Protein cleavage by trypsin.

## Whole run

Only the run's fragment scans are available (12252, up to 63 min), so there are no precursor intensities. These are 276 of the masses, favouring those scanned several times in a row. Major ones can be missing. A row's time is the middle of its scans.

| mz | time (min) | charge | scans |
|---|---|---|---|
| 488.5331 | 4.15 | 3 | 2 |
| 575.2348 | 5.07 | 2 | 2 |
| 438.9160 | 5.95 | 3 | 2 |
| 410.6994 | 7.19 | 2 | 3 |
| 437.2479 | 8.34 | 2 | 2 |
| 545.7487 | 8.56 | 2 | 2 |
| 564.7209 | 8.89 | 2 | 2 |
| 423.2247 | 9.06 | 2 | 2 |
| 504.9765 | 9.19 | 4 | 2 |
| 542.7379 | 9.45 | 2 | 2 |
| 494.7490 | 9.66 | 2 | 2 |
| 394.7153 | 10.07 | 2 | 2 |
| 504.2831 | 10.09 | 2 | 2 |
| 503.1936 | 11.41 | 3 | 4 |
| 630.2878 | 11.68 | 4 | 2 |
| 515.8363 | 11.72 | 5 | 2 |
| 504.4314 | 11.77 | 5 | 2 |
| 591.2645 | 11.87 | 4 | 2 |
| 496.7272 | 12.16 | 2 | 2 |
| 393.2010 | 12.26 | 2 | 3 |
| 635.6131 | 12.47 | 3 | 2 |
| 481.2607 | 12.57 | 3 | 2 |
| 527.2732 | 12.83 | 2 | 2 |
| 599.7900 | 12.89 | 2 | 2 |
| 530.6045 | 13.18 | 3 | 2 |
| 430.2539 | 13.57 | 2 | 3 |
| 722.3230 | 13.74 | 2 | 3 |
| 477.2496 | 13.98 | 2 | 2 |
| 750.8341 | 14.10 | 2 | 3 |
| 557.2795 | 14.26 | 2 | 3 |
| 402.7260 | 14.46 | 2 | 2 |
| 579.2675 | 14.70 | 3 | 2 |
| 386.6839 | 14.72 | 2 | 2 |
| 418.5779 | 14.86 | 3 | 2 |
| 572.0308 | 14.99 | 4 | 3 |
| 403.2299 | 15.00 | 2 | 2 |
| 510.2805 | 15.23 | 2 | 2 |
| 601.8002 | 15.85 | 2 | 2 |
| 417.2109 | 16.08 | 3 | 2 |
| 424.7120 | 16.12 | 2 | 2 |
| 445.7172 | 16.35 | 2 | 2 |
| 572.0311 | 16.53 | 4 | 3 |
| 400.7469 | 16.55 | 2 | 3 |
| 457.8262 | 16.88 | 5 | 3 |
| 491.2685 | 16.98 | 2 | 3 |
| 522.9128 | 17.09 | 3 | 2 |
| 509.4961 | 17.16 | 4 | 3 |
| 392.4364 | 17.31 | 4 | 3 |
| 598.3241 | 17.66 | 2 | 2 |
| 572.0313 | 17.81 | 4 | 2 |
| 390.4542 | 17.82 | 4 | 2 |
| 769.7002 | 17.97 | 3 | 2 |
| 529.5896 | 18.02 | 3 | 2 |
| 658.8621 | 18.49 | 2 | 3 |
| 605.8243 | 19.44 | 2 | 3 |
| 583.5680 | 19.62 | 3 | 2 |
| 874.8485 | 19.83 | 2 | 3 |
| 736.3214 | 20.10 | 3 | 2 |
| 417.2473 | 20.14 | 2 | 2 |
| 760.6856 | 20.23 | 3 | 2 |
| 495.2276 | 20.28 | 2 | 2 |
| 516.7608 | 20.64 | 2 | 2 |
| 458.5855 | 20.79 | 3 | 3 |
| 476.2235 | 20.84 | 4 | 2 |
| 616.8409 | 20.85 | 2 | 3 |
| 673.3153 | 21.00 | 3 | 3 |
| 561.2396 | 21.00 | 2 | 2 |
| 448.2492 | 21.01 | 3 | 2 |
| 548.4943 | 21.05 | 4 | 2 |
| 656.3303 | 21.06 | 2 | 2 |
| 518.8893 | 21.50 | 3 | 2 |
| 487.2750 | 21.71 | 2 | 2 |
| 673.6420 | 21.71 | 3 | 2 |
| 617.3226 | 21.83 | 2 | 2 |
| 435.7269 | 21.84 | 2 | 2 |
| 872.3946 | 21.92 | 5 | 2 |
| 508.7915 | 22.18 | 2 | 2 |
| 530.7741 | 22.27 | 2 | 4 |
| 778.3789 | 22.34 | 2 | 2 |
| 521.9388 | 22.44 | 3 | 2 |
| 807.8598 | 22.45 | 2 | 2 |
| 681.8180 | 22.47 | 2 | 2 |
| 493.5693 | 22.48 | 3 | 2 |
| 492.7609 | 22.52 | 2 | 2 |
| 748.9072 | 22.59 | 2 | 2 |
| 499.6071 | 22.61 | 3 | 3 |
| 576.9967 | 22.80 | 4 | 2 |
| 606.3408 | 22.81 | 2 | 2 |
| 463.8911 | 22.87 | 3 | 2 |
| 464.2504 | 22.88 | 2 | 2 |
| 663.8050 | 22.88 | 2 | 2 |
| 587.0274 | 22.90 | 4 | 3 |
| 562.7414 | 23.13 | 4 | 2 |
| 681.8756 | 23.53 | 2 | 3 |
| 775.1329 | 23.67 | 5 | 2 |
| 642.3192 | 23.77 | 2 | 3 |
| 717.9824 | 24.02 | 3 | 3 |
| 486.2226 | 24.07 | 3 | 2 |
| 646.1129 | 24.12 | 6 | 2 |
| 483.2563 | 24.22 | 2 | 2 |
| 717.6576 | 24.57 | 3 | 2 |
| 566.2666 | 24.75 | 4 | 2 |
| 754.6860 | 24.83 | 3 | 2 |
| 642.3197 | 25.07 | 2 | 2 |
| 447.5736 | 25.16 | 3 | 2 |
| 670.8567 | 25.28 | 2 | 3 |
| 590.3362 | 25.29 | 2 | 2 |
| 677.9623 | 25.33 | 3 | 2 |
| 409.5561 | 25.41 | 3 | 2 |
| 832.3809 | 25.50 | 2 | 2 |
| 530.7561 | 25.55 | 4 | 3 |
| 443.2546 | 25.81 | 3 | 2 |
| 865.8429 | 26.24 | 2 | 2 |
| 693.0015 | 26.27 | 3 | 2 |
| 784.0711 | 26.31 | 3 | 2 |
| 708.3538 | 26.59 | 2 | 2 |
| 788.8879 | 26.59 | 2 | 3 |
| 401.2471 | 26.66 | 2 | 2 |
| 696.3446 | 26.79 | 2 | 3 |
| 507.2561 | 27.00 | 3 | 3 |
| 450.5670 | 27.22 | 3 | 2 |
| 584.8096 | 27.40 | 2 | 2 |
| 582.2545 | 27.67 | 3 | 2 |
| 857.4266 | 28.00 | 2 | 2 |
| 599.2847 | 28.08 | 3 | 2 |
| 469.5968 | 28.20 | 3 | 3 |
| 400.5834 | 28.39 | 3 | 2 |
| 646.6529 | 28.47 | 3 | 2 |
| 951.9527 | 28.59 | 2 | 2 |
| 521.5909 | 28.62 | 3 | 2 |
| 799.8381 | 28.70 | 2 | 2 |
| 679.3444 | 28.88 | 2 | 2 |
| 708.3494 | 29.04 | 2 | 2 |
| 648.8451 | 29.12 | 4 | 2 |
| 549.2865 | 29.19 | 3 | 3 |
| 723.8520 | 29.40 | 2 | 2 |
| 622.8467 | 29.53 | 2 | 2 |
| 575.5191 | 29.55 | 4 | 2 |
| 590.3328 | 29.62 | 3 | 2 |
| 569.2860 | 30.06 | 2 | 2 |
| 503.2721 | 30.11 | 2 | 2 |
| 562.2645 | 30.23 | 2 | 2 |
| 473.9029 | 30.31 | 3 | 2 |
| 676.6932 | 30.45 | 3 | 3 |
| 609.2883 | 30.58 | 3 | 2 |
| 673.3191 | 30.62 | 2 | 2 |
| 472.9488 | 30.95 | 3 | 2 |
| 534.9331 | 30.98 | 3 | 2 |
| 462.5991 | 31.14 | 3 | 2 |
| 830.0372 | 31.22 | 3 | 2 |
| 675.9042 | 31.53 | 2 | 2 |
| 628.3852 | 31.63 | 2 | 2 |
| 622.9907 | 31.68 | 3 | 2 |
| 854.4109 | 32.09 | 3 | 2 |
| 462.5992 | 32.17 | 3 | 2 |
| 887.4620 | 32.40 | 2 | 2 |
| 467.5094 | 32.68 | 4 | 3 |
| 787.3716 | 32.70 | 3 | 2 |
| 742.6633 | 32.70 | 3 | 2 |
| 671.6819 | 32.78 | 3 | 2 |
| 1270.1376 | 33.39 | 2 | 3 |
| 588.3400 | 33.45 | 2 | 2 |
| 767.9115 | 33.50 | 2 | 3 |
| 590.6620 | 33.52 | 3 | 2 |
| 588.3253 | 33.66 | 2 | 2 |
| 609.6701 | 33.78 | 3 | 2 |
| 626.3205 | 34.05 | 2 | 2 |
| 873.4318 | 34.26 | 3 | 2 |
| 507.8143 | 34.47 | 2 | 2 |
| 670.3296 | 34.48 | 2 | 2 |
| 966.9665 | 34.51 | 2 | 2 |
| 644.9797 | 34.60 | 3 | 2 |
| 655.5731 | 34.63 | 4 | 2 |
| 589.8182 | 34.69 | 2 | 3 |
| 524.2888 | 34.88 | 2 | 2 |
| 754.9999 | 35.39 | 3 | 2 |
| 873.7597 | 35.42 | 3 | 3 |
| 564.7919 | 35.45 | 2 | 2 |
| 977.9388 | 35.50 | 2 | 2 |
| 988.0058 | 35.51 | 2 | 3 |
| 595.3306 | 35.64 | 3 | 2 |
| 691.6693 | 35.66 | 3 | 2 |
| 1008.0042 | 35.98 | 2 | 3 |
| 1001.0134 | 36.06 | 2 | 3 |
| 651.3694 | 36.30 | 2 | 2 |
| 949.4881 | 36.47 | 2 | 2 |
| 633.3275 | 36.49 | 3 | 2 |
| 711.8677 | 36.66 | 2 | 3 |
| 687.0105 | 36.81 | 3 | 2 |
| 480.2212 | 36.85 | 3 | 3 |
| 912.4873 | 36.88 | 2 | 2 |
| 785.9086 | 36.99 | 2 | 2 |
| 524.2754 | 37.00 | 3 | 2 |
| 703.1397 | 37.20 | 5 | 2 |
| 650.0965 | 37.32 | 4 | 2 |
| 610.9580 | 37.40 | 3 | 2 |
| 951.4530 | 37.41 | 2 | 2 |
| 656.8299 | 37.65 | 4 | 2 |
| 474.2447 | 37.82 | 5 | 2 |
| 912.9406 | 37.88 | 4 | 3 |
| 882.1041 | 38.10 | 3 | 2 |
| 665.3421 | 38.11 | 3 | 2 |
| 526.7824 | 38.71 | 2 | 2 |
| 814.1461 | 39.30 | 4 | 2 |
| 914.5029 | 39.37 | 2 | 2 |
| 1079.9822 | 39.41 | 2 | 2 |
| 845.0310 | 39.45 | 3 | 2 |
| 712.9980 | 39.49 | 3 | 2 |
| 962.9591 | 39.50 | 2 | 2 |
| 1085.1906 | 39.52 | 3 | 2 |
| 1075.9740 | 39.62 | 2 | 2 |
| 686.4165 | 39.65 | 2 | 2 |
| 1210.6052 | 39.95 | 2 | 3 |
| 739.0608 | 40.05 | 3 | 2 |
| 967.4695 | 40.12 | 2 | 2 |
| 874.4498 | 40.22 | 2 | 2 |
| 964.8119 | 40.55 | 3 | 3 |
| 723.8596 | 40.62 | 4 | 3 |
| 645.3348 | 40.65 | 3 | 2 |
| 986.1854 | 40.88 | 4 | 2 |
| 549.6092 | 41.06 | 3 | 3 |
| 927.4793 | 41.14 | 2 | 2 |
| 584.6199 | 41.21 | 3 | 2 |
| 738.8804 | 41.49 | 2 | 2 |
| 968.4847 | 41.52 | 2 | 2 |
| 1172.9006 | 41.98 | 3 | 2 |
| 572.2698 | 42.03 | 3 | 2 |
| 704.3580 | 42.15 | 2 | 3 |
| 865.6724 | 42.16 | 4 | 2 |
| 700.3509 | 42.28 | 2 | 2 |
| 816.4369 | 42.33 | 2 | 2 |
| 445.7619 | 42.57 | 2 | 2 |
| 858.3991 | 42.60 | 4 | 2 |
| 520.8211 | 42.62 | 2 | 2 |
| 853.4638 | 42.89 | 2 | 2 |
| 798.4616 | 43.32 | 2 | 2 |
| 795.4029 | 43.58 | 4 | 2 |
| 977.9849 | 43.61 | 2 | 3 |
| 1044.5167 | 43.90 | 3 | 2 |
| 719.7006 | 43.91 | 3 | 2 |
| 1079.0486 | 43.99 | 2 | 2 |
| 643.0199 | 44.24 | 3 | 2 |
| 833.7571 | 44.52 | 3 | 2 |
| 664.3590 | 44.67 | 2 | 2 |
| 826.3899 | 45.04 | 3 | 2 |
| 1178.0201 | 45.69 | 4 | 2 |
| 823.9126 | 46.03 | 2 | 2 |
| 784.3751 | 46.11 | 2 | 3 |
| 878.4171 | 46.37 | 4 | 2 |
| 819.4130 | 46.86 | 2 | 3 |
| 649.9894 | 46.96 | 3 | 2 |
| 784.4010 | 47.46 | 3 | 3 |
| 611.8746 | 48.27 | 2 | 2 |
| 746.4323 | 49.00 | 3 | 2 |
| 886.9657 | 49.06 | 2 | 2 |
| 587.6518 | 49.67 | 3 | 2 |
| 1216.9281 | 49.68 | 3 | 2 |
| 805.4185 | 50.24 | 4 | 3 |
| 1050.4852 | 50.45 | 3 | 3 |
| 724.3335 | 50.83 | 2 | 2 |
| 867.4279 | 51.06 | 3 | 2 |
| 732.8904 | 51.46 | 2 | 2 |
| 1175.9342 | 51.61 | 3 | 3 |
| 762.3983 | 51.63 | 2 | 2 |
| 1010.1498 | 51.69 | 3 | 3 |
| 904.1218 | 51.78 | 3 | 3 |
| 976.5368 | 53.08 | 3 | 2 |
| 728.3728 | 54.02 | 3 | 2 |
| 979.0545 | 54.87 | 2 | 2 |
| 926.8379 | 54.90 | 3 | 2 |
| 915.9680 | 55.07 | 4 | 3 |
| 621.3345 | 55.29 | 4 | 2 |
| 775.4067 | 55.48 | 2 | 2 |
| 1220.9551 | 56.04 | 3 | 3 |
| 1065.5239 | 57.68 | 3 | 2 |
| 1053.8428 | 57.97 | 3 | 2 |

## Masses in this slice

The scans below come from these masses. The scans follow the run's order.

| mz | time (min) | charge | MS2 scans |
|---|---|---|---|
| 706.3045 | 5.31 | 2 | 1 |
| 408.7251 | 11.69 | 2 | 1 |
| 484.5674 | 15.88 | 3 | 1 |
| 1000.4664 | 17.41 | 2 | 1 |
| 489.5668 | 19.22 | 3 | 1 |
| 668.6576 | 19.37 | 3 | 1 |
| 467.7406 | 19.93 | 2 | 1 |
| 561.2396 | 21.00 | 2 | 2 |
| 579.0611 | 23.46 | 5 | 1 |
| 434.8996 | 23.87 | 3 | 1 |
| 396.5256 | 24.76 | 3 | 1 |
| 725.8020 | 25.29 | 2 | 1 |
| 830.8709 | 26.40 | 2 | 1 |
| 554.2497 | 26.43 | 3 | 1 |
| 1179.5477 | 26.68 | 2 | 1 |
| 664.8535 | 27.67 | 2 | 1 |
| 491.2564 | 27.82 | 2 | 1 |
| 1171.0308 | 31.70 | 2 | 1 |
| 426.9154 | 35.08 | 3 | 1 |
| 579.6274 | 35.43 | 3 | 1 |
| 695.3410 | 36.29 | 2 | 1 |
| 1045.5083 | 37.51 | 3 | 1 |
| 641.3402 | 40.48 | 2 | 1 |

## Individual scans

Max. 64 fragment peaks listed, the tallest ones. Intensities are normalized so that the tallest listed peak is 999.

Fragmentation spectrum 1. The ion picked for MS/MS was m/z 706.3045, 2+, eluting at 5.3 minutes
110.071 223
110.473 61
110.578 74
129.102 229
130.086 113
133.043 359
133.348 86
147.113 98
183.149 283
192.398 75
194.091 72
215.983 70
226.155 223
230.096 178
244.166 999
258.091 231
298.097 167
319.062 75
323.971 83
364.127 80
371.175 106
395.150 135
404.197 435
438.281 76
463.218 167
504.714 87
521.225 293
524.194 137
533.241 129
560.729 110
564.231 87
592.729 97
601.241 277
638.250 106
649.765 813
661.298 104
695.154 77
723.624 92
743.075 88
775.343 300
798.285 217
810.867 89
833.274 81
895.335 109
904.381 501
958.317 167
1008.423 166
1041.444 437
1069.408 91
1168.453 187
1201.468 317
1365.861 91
Fragment assignments:
147.113	y1
244.166	y2
404.197	y3
533.241	y4
661.298	y5
775.343	y6
904.381	y7
1041.444	y8
521.225	y8^2
1201.468	y9
601.241	y9^2
649.765	y10^2
371.175	b3
1008.423	b8
504.714	b8^2
1168.453	b9
129.102	y1-H2O
130.086	y1-NH3
226.155	y2-H2O
592.729	y9-NH3^2
183.149	a2
230.096	internal PC[Carbamidomethyl]-CO
258.091	internal PC[Carbamidomethyl]
298.097	internal C[Carbamidomethyl]H
395.150	internal PC[Carbamidomethyl]H
524.194	internal PC[Carbamidomethyl]HE
110.071	H immonium
133.043	C(cam) immonium
Best candidate: LPC[Carbamidomethyl]HENQEC[Carbamidomethyl]PK (confidence 90%)

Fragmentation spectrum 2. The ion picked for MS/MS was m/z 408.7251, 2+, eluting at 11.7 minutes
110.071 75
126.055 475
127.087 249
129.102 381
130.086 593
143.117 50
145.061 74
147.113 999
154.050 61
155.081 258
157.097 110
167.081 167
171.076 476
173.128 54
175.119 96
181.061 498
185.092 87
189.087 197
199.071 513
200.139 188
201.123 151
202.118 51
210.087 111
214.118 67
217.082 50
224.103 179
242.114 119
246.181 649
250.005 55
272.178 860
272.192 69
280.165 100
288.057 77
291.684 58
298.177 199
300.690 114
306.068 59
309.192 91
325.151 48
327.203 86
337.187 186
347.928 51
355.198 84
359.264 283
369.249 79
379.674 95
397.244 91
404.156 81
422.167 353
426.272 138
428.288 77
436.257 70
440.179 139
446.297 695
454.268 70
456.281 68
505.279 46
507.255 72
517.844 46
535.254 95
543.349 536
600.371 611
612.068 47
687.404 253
Fragment assignments:
147.113	y1
246.181	y2
359.264	y3
446.297	y4
543.349	y5
272.178	y5^2
600.371	y6
300.690	y6^2
687.404	y7
217.082	b2
129.102	y1-H2O
130.086	y1-NH3
428.288	y4-H2O
291.684	y6-H2O^2
199.071	b2-H2O
440.179	b5-H2O
189.087	a2
127.087	internal GP-CO
145.061	internal SG
155.081	internal GP
157.097	internal PS-CO
167.081	internal PS-H2O
173.128	internal SL-CO
185.092	internal PS
201.123	internal SL
224.103	internal SGP-H2O
242.114	internal SGP
280.165	internal PSL-H2O
298.177	internal PSL
355.198	internal GPSL
397.244	internal PSLV
Best candidate: ESGPSLVK (confidence 99%)

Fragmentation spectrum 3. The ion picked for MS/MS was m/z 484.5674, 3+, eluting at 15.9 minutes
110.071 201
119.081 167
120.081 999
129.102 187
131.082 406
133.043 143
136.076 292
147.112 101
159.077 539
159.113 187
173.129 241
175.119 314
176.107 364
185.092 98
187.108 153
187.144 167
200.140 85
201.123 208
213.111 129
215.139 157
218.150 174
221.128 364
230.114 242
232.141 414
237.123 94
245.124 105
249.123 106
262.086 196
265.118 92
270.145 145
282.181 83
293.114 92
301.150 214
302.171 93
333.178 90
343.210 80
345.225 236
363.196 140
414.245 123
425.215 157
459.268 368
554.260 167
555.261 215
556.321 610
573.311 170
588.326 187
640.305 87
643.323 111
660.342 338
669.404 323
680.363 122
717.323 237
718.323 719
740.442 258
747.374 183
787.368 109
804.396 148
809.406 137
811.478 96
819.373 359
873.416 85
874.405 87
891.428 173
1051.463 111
Fragment assignments:
175.119	y1
232.141	y2
345.225	y3
459.268	y4
573.311	y5
660.342	y6
747.374	y7
804.396	y8
891.428	y9
1051.463	y10
187.108	b2
643.323	y6-NH3
787.368	y8-NH3
873.416	y9-H2O
874.405	y9-NH3
282.181	b3-H2O
159.113	a2
302.171	internal SIT
133.043	C(cam) immonium
Best candidate: VSITC[Carbamidomethyl]SGSSNNIGR (confidence 99%)

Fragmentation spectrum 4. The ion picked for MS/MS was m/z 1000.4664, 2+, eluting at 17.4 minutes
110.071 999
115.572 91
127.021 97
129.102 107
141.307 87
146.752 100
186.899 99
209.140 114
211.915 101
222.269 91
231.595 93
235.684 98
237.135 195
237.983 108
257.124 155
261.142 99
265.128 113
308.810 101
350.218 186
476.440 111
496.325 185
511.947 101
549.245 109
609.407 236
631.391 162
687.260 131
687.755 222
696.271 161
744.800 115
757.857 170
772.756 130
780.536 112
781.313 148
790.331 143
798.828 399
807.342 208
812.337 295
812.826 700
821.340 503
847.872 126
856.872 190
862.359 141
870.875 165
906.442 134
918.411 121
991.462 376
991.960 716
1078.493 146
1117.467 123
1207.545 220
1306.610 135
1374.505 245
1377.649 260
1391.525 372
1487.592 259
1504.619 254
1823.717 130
Fragment assignments:
496.325	y4
609.407	y5
906.442	y7
1078.493	y9
1207.545	y10
1306.610	y11
1377.649	y12
757.857	y13^2
257.124	b2
1391.525	b12
696.271	b12^2
1504.619	b13
821.340	b14^2
870.875	b15^2
129.102	y1-H2O
1374.505	b12-NH3
687.260	b12-H2O^2
687.755	b12-NH3^2
1487.592	b13-NH3
812.337	b14-H2O^2
812.826	b14-NH3^2
862.359	b15-NH3^2
918.411	b16-H2O^2
991.462	parent-H2O^2
991.960	parent-NH3^2
209.140	internal HV-CO
237.135	internal HV
350.218	internal IHV
110.071	H immonium
Best candidate: QQTQHAVEGDC[Carbamidomethyl]DIHVLK with a sodium ion in place of a proton (+21.982 Da); the site is not settled (confidence 90%)

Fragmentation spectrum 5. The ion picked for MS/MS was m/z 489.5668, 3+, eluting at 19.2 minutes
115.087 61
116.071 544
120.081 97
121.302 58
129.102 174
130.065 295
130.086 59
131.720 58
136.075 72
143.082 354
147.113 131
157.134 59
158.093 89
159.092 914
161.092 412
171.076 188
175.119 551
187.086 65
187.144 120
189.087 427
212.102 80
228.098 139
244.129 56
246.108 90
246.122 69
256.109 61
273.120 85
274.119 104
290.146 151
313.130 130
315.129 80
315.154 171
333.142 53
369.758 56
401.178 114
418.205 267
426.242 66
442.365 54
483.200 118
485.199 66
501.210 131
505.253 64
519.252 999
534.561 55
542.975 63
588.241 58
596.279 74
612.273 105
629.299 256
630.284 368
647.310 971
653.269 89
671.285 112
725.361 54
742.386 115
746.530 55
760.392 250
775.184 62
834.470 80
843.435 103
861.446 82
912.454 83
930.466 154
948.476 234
Fragment assignments:
175.119	y1
290.146	y2
418.205	y3
519.252	y4
647.310	y5
760.392	y6
861.446	y7
948.476	y8
189.087	b2
246.108	b3
333.142	b4
158.093	y1-NH3
273.120	y2-NH3
401.178	y3-NH3
629.299	y5-H2O
630.284	y5-NH3
315.154	y5-H2O^2
742.386	y6-H2O
843.435	y7-H2O
930.466	y8-H2O
171.076	b2-H2O
228.098	b3-H2O
315.129	b4-H2O
501.210	b5-H2O
588.241	b6-H2O
161.092	a2
246.122	internal SW-CO
256.109	internal SW-H2O
274.119	internal SW
159.092	W immonium
Best candidate: STGSWSTLQTQDR (confidence 99%)

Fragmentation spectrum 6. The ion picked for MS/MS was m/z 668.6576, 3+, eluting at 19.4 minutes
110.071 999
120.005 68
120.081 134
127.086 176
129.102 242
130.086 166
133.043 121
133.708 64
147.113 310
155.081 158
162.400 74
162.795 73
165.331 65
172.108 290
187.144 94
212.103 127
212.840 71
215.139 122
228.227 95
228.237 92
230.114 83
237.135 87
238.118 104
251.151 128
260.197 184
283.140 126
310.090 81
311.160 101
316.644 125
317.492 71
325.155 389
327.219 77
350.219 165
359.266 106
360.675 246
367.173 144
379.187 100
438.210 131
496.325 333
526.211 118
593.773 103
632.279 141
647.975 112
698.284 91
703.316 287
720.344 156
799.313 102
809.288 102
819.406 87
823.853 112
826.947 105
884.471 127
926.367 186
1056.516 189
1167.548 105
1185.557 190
Fragment assignments:
147.113	y1
260.197	y2
359.266	y3
496.325	y4
884.471	y7
1056.516	y9
1185.557	y10
155.081	b1
283.140	b2
325.155	b5^2
720.344	b6
360.675	b6^2
819.406	b7
698.284	b12^2
129.102	y1-H2O
130.086	y1-NH3
1167.548	y10-H2O
632.279	b5-NH3
316.644	b5-NH3^2
703.316	b6-NH3
127.086	a1
212.103	internal QT-H2O
230.114	internal QT
237.135	internal HV
251.151	internal IH
350.219	internal IHV
367.173	internal TQH
438.210	internal TQHA
526.211	internal C[Carbamidomethyl]DIH
110.071	H immonium
133.043	C(cam) immonium
Best candidate: [Delta:H(2)C(2)]-QQTQHAVEGDC[Carbamidomethyl]DIHVLK (confidence 90%)

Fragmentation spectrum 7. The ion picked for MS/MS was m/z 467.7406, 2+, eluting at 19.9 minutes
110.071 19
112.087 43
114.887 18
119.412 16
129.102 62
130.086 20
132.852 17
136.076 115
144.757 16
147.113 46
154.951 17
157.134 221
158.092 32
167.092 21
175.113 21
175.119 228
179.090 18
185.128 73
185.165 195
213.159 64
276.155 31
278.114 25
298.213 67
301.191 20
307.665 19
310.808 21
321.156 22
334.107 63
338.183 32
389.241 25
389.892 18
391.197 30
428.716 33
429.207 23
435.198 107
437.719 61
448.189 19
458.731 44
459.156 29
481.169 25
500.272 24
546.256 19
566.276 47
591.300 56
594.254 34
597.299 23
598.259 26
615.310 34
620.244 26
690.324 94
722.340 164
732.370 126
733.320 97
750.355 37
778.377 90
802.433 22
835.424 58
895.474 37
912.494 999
Fragment assignments: none
Best candidate: unidentified

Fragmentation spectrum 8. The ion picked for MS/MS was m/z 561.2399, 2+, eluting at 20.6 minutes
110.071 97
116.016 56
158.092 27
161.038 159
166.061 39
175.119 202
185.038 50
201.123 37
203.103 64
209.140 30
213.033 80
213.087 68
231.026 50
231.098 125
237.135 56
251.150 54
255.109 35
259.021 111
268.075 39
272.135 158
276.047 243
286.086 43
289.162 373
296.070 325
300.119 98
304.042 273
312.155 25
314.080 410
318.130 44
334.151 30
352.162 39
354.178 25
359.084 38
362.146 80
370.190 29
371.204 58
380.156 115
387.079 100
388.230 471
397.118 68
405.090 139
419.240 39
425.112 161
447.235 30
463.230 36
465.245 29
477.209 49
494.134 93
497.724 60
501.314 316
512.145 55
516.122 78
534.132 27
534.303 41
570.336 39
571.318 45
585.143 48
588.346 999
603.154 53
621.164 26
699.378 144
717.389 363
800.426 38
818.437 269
Fragment assignments: none
Best candidate: none found

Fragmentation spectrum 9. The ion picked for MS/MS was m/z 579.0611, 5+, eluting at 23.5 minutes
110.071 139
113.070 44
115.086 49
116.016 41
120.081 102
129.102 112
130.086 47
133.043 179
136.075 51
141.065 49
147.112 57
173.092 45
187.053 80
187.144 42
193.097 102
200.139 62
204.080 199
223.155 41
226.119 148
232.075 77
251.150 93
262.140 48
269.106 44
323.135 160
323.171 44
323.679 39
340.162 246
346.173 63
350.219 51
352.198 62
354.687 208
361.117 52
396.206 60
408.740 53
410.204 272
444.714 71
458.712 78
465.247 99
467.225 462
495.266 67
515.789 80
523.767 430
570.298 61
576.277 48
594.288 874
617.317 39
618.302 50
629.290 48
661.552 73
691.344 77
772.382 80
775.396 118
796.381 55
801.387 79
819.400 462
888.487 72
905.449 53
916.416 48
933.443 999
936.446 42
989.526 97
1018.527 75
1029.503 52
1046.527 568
Fragment assignments:
147.112	y1
262.140	y2
323.679	y5^2
775.396	y6
888.487	y7
989.526	y8
495.266	y8^2
617.317	y15^3
232.075	b2
361.117	b3
129.102	y1-H2O
130.086	y1-NH3
133.043	a1
204.080	a2
110.071	H immonium
120.081	F immonium
Best candidate: C[Carbamidomethyl]AEENC[Carbamidomethyl]FMHHTEKEVTLEDRLDK (confidence 90%)

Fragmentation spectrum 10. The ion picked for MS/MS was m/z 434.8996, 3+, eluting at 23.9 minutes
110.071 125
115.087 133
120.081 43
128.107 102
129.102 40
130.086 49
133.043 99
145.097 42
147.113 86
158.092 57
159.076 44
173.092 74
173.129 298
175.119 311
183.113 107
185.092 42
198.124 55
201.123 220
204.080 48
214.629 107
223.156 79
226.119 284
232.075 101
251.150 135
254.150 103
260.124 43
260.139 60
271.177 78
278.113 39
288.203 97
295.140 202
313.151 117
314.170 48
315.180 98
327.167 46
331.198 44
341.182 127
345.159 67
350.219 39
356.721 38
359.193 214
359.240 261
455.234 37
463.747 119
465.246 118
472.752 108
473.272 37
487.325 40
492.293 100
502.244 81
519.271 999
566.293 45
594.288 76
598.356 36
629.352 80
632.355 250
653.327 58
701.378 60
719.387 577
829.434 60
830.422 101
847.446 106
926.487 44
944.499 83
Fragment assignments:
175.119	y1
288.203	y2
359.240	y3
519.271	y4
260.139	y4^2
632.355	y5
719.387	y6
847.446	y7
944.499	y8
472.752	y8^2
201.123	b2
359.193	b4
158.092	y1-NH3
271.177	y2-NH3
502.244	y4-NH3
701.378	y6-H2O
829.434	y7-H2O
830.422	y7-NH3
926.487	y8-H2O
463.747	y8-H2O^2
183.113	b2-H2O
254.150	b3-H2O
341.182	b4-H2O
566.293	b6-H2O
653.327	b7-H2O
173.129	a2
331.198	a4
145.097	internal TA-CO
159.076	internal AS
173.092	internal TA
185.092	internal SP
198.124	internal PQ-CO
204.080	internal C[Carbamidomethyl]A-CO
226.119	internal PQ
232.075	internal C[Carbamidomethyl]A
260.124	internal TAS
295.140	internal SPQ-H2O
313.151	internal SPQ
345.159	internal LC[Carbamidomethyl]A
133.043	C(cam) immonium
Best candidate: VTASPQSLC[Carbamidomethyl]ALR (confidence 99%)

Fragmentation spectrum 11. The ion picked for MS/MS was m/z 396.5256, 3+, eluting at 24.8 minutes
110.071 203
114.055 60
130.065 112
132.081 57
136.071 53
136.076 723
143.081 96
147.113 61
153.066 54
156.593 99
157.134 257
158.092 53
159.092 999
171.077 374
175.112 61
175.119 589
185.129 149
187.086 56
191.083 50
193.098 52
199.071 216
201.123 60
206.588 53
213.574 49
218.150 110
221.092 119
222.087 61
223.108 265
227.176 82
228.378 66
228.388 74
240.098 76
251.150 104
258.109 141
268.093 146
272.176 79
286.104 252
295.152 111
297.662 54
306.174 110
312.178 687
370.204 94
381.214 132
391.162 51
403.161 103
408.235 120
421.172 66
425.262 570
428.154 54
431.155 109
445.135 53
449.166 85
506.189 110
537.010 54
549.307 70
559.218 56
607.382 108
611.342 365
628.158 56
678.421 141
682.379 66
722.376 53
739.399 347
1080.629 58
Fragment assignments:
175.119	y1
312.178	y2
156.593	y2^2
425.262	y3
611.342	y4
306.174	y4^2
682.379	y5
739.399	y6
370.204	y6^2
199.071	b2
286.104	b3
449.166	b4
506.189	b5
158.092	y1-NH3
295.152	y2-NH3
408.235	y3-NH3
297.662	y4-NH3^2
722.376	y6-NH3
268.093	b3-H2O
431.155	b4-H2O
559.218	b6-H2O
114.055	a1
171.077	a2
258.109	a3
421.172	a4
193.098	internal YG-CO
221.092	internal YG
251.150	internal LH
110.071	H immonium
136.076	Y immonium
159.092	W immonium
Best candidate: [Delta:H(2)C(2)]-DGSYGAWLHR (confidence 85%)

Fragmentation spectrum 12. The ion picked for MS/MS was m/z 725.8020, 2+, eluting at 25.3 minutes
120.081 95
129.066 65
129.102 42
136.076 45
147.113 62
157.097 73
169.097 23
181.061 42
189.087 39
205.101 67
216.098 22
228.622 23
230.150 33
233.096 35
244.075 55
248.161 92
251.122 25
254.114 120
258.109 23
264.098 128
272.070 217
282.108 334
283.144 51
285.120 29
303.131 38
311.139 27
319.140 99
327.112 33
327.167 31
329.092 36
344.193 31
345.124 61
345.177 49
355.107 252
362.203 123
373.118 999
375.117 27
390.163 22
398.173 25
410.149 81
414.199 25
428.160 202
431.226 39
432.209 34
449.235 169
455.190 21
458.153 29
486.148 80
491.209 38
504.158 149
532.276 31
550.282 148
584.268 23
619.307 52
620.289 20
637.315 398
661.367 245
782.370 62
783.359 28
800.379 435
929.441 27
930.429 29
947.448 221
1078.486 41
Fragment assignments:
147.113	y1
248.161	y2
362.203	y3
449.235	y4
550.282	y5
637.315	y6
800.379	y7
947.448	y8
1078.486	y9
272.070	b2
373.118	b3
504.158	b4
129.102	y1-H2O
230.150	y2-H2O
344.193	y3-H2O
345.177	y3-NH3
431.226	y4-H2O
432.209	y4-NH3
532.276	y5-H2O
619.307	y6-H2O
620.289	y6-NH3
782.370	y7-H2O
783.359	y7-NH3
929.441	y8-H2O
355.107	b3-H2O
486.148	b4-H2O
244.075	a2
345.124	a3
189.087	internal ST
205.101	internal TM-CO
216.098	internal NT
233.096	internal TM
283.144	internal FY-CO
285.120	internal TSN-H2O
303.131	internal TSN
311.139	internal FY
390.163	internal STSN
398.173	internal FYS
120.081	F immonium
136.076	Y immonium
Best candidate: [Gln->pyro-Glu]-QC[Carbamidomethyl]TMFYSTSNTK (confidence 99%)

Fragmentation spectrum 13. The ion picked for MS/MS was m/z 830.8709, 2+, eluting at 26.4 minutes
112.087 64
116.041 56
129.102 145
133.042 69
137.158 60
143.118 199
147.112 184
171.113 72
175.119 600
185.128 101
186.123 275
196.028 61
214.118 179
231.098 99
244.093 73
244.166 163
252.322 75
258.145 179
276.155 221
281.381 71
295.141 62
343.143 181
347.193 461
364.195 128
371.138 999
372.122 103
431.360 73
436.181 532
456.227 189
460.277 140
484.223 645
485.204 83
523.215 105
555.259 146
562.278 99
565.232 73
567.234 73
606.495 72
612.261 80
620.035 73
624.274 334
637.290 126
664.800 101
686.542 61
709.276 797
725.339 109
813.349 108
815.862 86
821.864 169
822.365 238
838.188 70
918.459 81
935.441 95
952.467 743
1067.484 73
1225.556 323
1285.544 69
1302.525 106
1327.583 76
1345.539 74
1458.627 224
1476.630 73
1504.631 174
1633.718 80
Fragment assignments:
175.119	y1
562.278	y5
725.339	y6
952.467	y8
1067.484	y9
1225.556	y11
171.113	b2
436.181	b4
523.215	b5
709.276	b7
935.441	y8-NH3
1345.539	y12-NH3
143.118	a2
821.864	parent-H2O^2
822.365	parent-NH3^2
112.087	R-NH3 immonium
Best candidate: GLQDSADQVYQGAMR + a sodium ion in place of a proton (+21.982 Da) (site open) (confidence 90%)

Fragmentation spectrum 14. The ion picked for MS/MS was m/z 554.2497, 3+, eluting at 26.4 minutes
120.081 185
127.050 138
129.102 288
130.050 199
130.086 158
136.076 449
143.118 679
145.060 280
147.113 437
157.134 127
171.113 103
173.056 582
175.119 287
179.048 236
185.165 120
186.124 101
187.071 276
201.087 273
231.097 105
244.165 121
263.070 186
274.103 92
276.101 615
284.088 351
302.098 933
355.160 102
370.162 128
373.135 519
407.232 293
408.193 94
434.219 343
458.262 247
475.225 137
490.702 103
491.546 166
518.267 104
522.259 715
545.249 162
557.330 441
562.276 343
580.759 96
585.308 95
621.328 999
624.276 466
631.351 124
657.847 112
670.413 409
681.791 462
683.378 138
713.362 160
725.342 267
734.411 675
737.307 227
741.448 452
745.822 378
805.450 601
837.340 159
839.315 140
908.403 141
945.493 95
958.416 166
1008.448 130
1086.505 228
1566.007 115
The same neutral mass as scan 13, at another charge and at about the same time. A modification may sit on another residue here, which would move the fragments between the two sites. Shared peaks include that scan's b2, y1, y5 and y6.
Fragment assignments:
175.119	y1
434.219	y4
562.276	y5
725.342	y6
545.249	y9^2
580.759	y10^2
624.276	y11^2
681.791	y12^2
745.822	y13^2
171.113	b2
837.340	b8
737.307	y13-NH3^2
143.118	a2
274.103	internal DSA
136.076	Y immonium
Best candidate: GLQDSADQVYQGAMR with a sodium ion in place of a proton (+21.982 Da); the site is not settled (confidence 90%)

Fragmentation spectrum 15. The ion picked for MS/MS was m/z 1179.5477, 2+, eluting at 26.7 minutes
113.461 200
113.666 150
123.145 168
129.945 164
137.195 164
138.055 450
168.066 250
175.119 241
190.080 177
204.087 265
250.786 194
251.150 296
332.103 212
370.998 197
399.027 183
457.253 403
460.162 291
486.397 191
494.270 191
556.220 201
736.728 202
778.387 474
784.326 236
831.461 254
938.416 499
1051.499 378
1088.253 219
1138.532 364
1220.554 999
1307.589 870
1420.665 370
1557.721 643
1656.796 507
Fragment assignments:
175.119	y1
457.253	y4
778.387	y7
1220.554	y11
1307.589	y12
1420.665	y13
1557.721	y14
1656.796	y15
332.103	b3
460.162	b4
938.416	b8
1051.499	b9
1138.532	b10
556.220	b5-NH3
784.326	b7-NH3
251.150	internal HL
Best candidate: C[Carbamidomethyl]GNQLEVHLSPETDAYSPGQR (confidence 99%)

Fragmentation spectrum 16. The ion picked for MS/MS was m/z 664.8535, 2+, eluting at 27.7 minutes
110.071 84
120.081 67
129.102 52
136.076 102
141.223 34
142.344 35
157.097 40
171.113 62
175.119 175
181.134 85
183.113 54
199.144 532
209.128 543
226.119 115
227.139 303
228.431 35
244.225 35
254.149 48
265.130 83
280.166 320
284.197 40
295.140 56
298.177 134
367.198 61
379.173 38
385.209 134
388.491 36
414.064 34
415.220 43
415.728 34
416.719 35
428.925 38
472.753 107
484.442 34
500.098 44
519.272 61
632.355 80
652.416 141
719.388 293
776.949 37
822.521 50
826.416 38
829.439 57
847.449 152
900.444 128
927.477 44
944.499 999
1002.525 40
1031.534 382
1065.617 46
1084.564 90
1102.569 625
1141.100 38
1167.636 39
Compared with scan 10, the neutral mass is about 26.02 Da heavier. The peaks in common include that scan's y1, y4, y5, y6, y7, y8 and y8^2. Shifted by that mass: that scan's b2 to 227.139, b4 to 385.209.
Fragment assignments:
175.119	y1
519.272	y4
632.355	y5
719.388	y6
847.449	y7
944.499	y8
472.753	y8^2
1031.534	y9
1102.569	y10
227.139	b2
298.177	b3
385.209	b4
829.439	y7-H2O
415.220	y7-H2O^2
927.477	y8-NH3
1084.564	y10-H2O
209.128	b2-H2O
280.166	b3-H2O
367.198	b4-H2O
199.144	a2
226.119	internal PQ
Best candidate: [Delta:H(2)C(2)]-VTASPQSLC[Carbamidomethyl]ALR (confidence 85%)

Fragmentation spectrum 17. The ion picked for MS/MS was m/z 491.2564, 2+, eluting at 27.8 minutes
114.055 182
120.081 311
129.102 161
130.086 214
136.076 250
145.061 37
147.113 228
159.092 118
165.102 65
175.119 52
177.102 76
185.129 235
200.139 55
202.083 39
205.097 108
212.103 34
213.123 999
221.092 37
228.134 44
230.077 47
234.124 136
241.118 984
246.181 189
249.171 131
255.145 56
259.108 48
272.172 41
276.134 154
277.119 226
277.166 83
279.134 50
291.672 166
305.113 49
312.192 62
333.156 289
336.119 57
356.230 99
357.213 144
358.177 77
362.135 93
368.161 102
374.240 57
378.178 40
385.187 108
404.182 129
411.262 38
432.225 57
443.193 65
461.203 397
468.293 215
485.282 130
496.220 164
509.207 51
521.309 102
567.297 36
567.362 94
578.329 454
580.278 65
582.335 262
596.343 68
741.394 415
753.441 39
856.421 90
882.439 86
Fragment assignments:
147.113	y1
246.181	y2
374.240	y3
521.309	y4
578.329	y5
741.394	y6
856.421	y7
241.118	b2
404.182	b3
461.203	b4
129.102	y1-H2O
130.086	y1-NH3
356.230	y3-H2O
357.213	y3-NH3
443.193	b4-H2O
213.123	a2
177.102	internal GF-CO
200.139	internal QV-CO
205.097	internal GF
221.092	internal YG
228.134	internal QV
276.134	internal FQ
333.156	internal GFQ
336.119	internal DYG
368.161	internal YGF
432.225	internal GFQV
496.220	internal YGFQ
120.081	F immonium
136.076	Y immonium
Best candidate: [Delta:H(2)C(2)]-VDYGFQVK (confidence 90%)

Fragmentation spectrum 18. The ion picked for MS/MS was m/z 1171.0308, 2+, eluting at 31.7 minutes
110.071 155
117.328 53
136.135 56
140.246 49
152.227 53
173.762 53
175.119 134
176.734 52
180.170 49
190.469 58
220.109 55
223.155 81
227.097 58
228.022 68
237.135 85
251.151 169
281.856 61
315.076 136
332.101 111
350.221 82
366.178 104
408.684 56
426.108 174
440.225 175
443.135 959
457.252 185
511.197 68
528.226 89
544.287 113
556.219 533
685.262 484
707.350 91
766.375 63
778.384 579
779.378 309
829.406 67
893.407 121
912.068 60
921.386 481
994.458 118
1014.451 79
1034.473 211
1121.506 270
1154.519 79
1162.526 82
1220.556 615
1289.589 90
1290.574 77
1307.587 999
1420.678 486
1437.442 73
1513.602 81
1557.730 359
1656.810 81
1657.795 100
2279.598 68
Fragment assignments:
175.119	y1
457.252	y4
544.287	y5
707.350	y6
778.384	y7
893.407	y8
994.458	y9
1220.556	y11
1307.587	y12
1420.678	y13
1557.730	y14
1656.810	y15
332.101	b3
443.135	b4
556.219	b5
685.262	b6
921.386	b8
1034.473	b9
1121.506	b10
440.225	y4-NH3
1289.589	y12-H2O
315.076	b3-NH3
426.108	b4-NH3
528.226	a5
1162.526	parent-NH3^2
223.155	internal HL-CO
237.135	internal VH
251.151	internal HL
350.221	internal VHL
366.178	internal EVH
110.071	H immonium
Best candidate: C[Carbamidomethyl]GNQ[Ammonia-loss]LEVHLSPETDAYSPGQR (confidence 40%) / C[Carbamidomethyl]GN[Ammonia-loss]QLEVHLSPETDAYSPGQR (confidence 35%)
Same sequence; the site is what is uncertain.

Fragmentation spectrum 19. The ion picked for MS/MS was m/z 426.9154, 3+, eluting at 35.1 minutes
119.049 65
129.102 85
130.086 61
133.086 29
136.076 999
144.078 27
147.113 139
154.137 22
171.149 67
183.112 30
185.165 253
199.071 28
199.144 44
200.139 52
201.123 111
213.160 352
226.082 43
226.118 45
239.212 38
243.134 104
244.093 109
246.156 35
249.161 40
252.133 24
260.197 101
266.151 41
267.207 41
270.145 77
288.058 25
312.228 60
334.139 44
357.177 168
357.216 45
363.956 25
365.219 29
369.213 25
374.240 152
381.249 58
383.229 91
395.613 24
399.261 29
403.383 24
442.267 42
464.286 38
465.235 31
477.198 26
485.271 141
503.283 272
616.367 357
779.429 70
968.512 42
Fragment assignments:
147.113	y1
260.197	y2
374.240	y3
503.283	y4
616.367	y5
779.429	y6
213.160	b2
312.228	b3
399.261	b4
129.102	y1-H2O
130.086	y1-NH3
357.216	y3-NH3
485.271	y4-H2O
381.249	b4-H2O
185.165	a2
171.149	internal VV-CO
199.144	internal VV
226.082	internal EN-H2O
243.134	internal LE
244.093	internal EN
357.177	internal LEN
465.235	internal STYL
136.076	Y immonium
Best candidate: IVVSTYLENLK (confidence 99%)

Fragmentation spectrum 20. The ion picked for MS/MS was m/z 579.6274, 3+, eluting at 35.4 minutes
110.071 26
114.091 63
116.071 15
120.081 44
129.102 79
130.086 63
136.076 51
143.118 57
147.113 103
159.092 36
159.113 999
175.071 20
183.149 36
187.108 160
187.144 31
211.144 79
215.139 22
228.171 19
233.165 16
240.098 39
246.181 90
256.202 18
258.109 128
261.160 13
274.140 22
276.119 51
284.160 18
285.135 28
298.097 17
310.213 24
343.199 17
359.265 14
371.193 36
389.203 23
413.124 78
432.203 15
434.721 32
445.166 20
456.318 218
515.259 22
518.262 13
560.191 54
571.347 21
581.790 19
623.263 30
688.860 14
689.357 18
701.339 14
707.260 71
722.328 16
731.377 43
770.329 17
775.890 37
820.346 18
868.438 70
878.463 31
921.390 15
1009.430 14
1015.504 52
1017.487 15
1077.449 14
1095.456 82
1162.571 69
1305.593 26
Fragment assignments:
147.113	y1
246.181	y2
359.265	y3
456.318	y4
571.347	y5
731.377	y6
868.438	y7
434.721	y7^2
1015.504	y8
1162.571	y9
581.790	y9^2
688.860	y11^2
775.890	y13^2
187.108	b2
274.140	b3
129.102	y1-H2O
130.086	y1-NH3
228.171	y2-H2O
159.113	a2
175.071	internal SS
183.149	internal PL-CO
187.144	internal TI-CO
211.144	internal PL
215.139	internal TI
233.165	internal IF-CO
258.109	internal SST-H2O
261.160	internal IF
276.119	internal SST
285.135	internal FH
298.097	internal HC[Carbamidomethyl]
310.213	internal PLV
389.203	internal SSTI
413.124	internal HC[Carbamidomethyl]D
432.203	internal FFH
445.166	internal FHC[Carbamidomethyl]
560.191	internal FHC[Carbamidomethyl]D
110.071	H immonium
120.081	F immonium
689.357	y11^2+i
Best candidate: SVSSTIFFHC[Carbamidomethyl]DPLVK (confidence 99%)

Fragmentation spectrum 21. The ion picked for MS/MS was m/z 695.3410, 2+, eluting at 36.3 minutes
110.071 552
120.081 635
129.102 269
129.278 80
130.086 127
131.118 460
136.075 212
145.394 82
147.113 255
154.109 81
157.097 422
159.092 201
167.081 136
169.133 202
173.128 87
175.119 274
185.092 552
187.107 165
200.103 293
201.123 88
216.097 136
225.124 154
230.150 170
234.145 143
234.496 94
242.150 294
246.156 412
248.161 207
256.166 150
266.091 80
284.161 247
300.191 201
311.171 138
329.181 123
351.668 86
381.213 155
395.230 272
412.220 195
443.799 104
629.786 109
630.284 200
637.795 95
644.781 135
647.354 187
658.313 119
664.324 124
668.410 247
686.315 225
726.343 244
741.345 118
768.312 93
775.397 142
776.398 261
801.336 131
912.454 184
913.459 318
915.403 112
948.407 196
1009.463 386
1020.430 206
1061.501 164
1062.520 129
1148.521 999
Fragment assignments:
147.113	y1
234.145	y2
381.213	y3
664.324	y6
801.336	y7
948.407	y8
1061.501	y9
1148.521	y10
242.150	b2
329.181	b3
726.343	b6
1009.463	b9
129.102	y1-H2O
130.086	y1-NH3
629.786	y11-H2O^2
630.284	y11-NH3^2
225.124	b2-NH3
311.171	b3-H2O
120.081	F immonium
Best candidate: LQSLFDAPDFSK + a sodium ion in place of a proton (+21.982 Da) (site open) (confidence 90%)

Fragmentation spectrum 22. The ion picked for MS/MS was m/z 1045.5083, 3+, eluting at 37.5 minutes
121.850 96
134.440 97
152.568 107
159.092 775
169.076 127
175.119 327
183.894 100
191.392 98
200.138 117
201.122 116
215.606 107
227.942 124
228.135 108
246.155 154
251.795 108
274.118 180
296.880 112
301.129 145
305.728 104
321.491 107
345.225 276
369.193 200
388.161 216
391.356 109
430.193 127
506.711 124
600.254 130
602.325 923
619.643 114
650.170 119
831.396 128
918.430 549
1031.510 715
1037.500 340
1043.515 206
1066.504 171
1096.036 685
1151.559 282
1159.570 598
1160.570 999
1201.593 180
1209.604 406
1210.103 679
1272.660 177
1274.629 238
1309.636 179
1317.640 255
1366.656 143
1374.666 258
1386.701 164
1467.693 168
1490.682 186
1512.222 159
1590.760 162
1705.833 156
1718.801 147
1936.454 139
Fragment assignments: none
Best candidate: unidentified

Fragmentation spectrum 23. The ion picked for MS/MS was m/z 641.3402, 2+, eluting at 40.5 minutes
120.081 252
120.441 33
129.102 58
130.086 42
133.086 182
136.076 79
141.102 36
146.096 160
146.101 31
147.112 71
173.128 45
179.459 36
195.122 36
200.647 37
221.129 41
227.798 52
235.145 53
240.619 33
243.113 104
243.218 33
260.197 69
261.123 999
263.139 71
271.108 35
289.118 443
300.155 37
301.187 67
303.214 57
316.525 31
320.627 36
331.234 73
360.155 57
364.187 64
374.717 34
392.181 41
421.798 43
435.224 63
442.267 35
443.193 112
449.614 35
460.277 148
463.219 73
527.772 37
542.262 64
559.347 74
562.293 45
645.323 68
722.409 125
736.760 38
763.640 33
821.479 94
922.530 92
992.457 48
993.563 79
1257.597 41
Fragment assignments: none
Best candidate: unknown

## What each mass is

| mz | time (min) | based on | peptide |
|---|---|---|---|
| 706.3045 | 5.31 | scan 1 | LPC[Carbamidomethyl]HENQEC[Carbamidomethyl]PK |
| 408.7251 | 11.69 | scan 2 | ESGPSLVK |
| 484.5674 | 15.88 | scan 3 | VSITC[Carbamidomethyl]SGSSNNIGR |
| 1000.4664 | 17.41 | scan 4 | QQTQHAVEGDC[Carbamidomethyl]DIHVLK plus a sodium ion in place of a proton (+21.982 Da), site not determined |
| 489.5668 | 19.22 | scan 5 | STGSWSTLQTQDR |
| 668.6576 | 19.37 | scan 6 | [Delta:H(2)C(2)]-QQTQHAVEGDC[Carbamidomethyl]DIHVLK |
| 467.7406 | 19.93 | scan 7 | unknown |
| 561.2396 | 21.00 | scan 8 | unknown |
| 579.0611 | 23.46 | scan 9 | C[Carbamidomethyl]AEENC[Carbamidomethyl]FMHHTEKEVTLEDRLDK |
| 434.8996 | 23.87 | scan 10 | VTASPQSLC[Carbamidomethyl]ALR |
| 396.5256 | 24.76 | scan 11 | [Delta:H(2)C(2)]-DGSYGAWLHR |
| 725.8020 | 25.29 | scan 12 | [Gln->pyro-Glu]-QC[Carbamidomethyl]TMFYSTSNTK |
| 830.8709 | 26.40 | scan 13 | GLQDSADQVYQGAMR with a sodium ion in place of a proton (+21.982 Da); the site is not settled |
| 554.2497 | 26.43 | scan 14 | GLQDSADQVYQGAMR, carrying a sodium ion in place of a proton (+21.982 Da) at an undetermined site |
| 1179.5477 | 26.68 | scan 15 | C[Carbamidomethyl]GNQLEVHLSPETDAYSPGQR |
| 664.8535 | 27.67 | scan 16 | [Delta:H(2)C(2)]-VTASPQSLC[Carbamidomethyl]ALR |
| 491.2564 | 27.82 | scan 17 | [Delta:H(2)C(2)]-VDYGFQVK |
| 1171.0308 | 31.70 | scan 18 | C[Carbamidomethyl]GNQ[Ammonia-loss]LEVHLSPETDAYSPGQR (only a guess) |
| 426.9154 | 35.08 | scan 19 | IVVSTYLENLK |
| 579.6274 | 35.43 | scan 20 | SVSSTIFFHC[Carbamidomethyl]DPLVK |
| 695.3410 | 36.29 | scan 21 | LQSLFDAPDFSK, carrying a sodium ion in place of a proton (+21.982 Da) at an undetermined site |
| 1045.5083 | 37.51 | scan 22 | unknown |
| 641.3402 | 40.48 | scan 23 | unknown |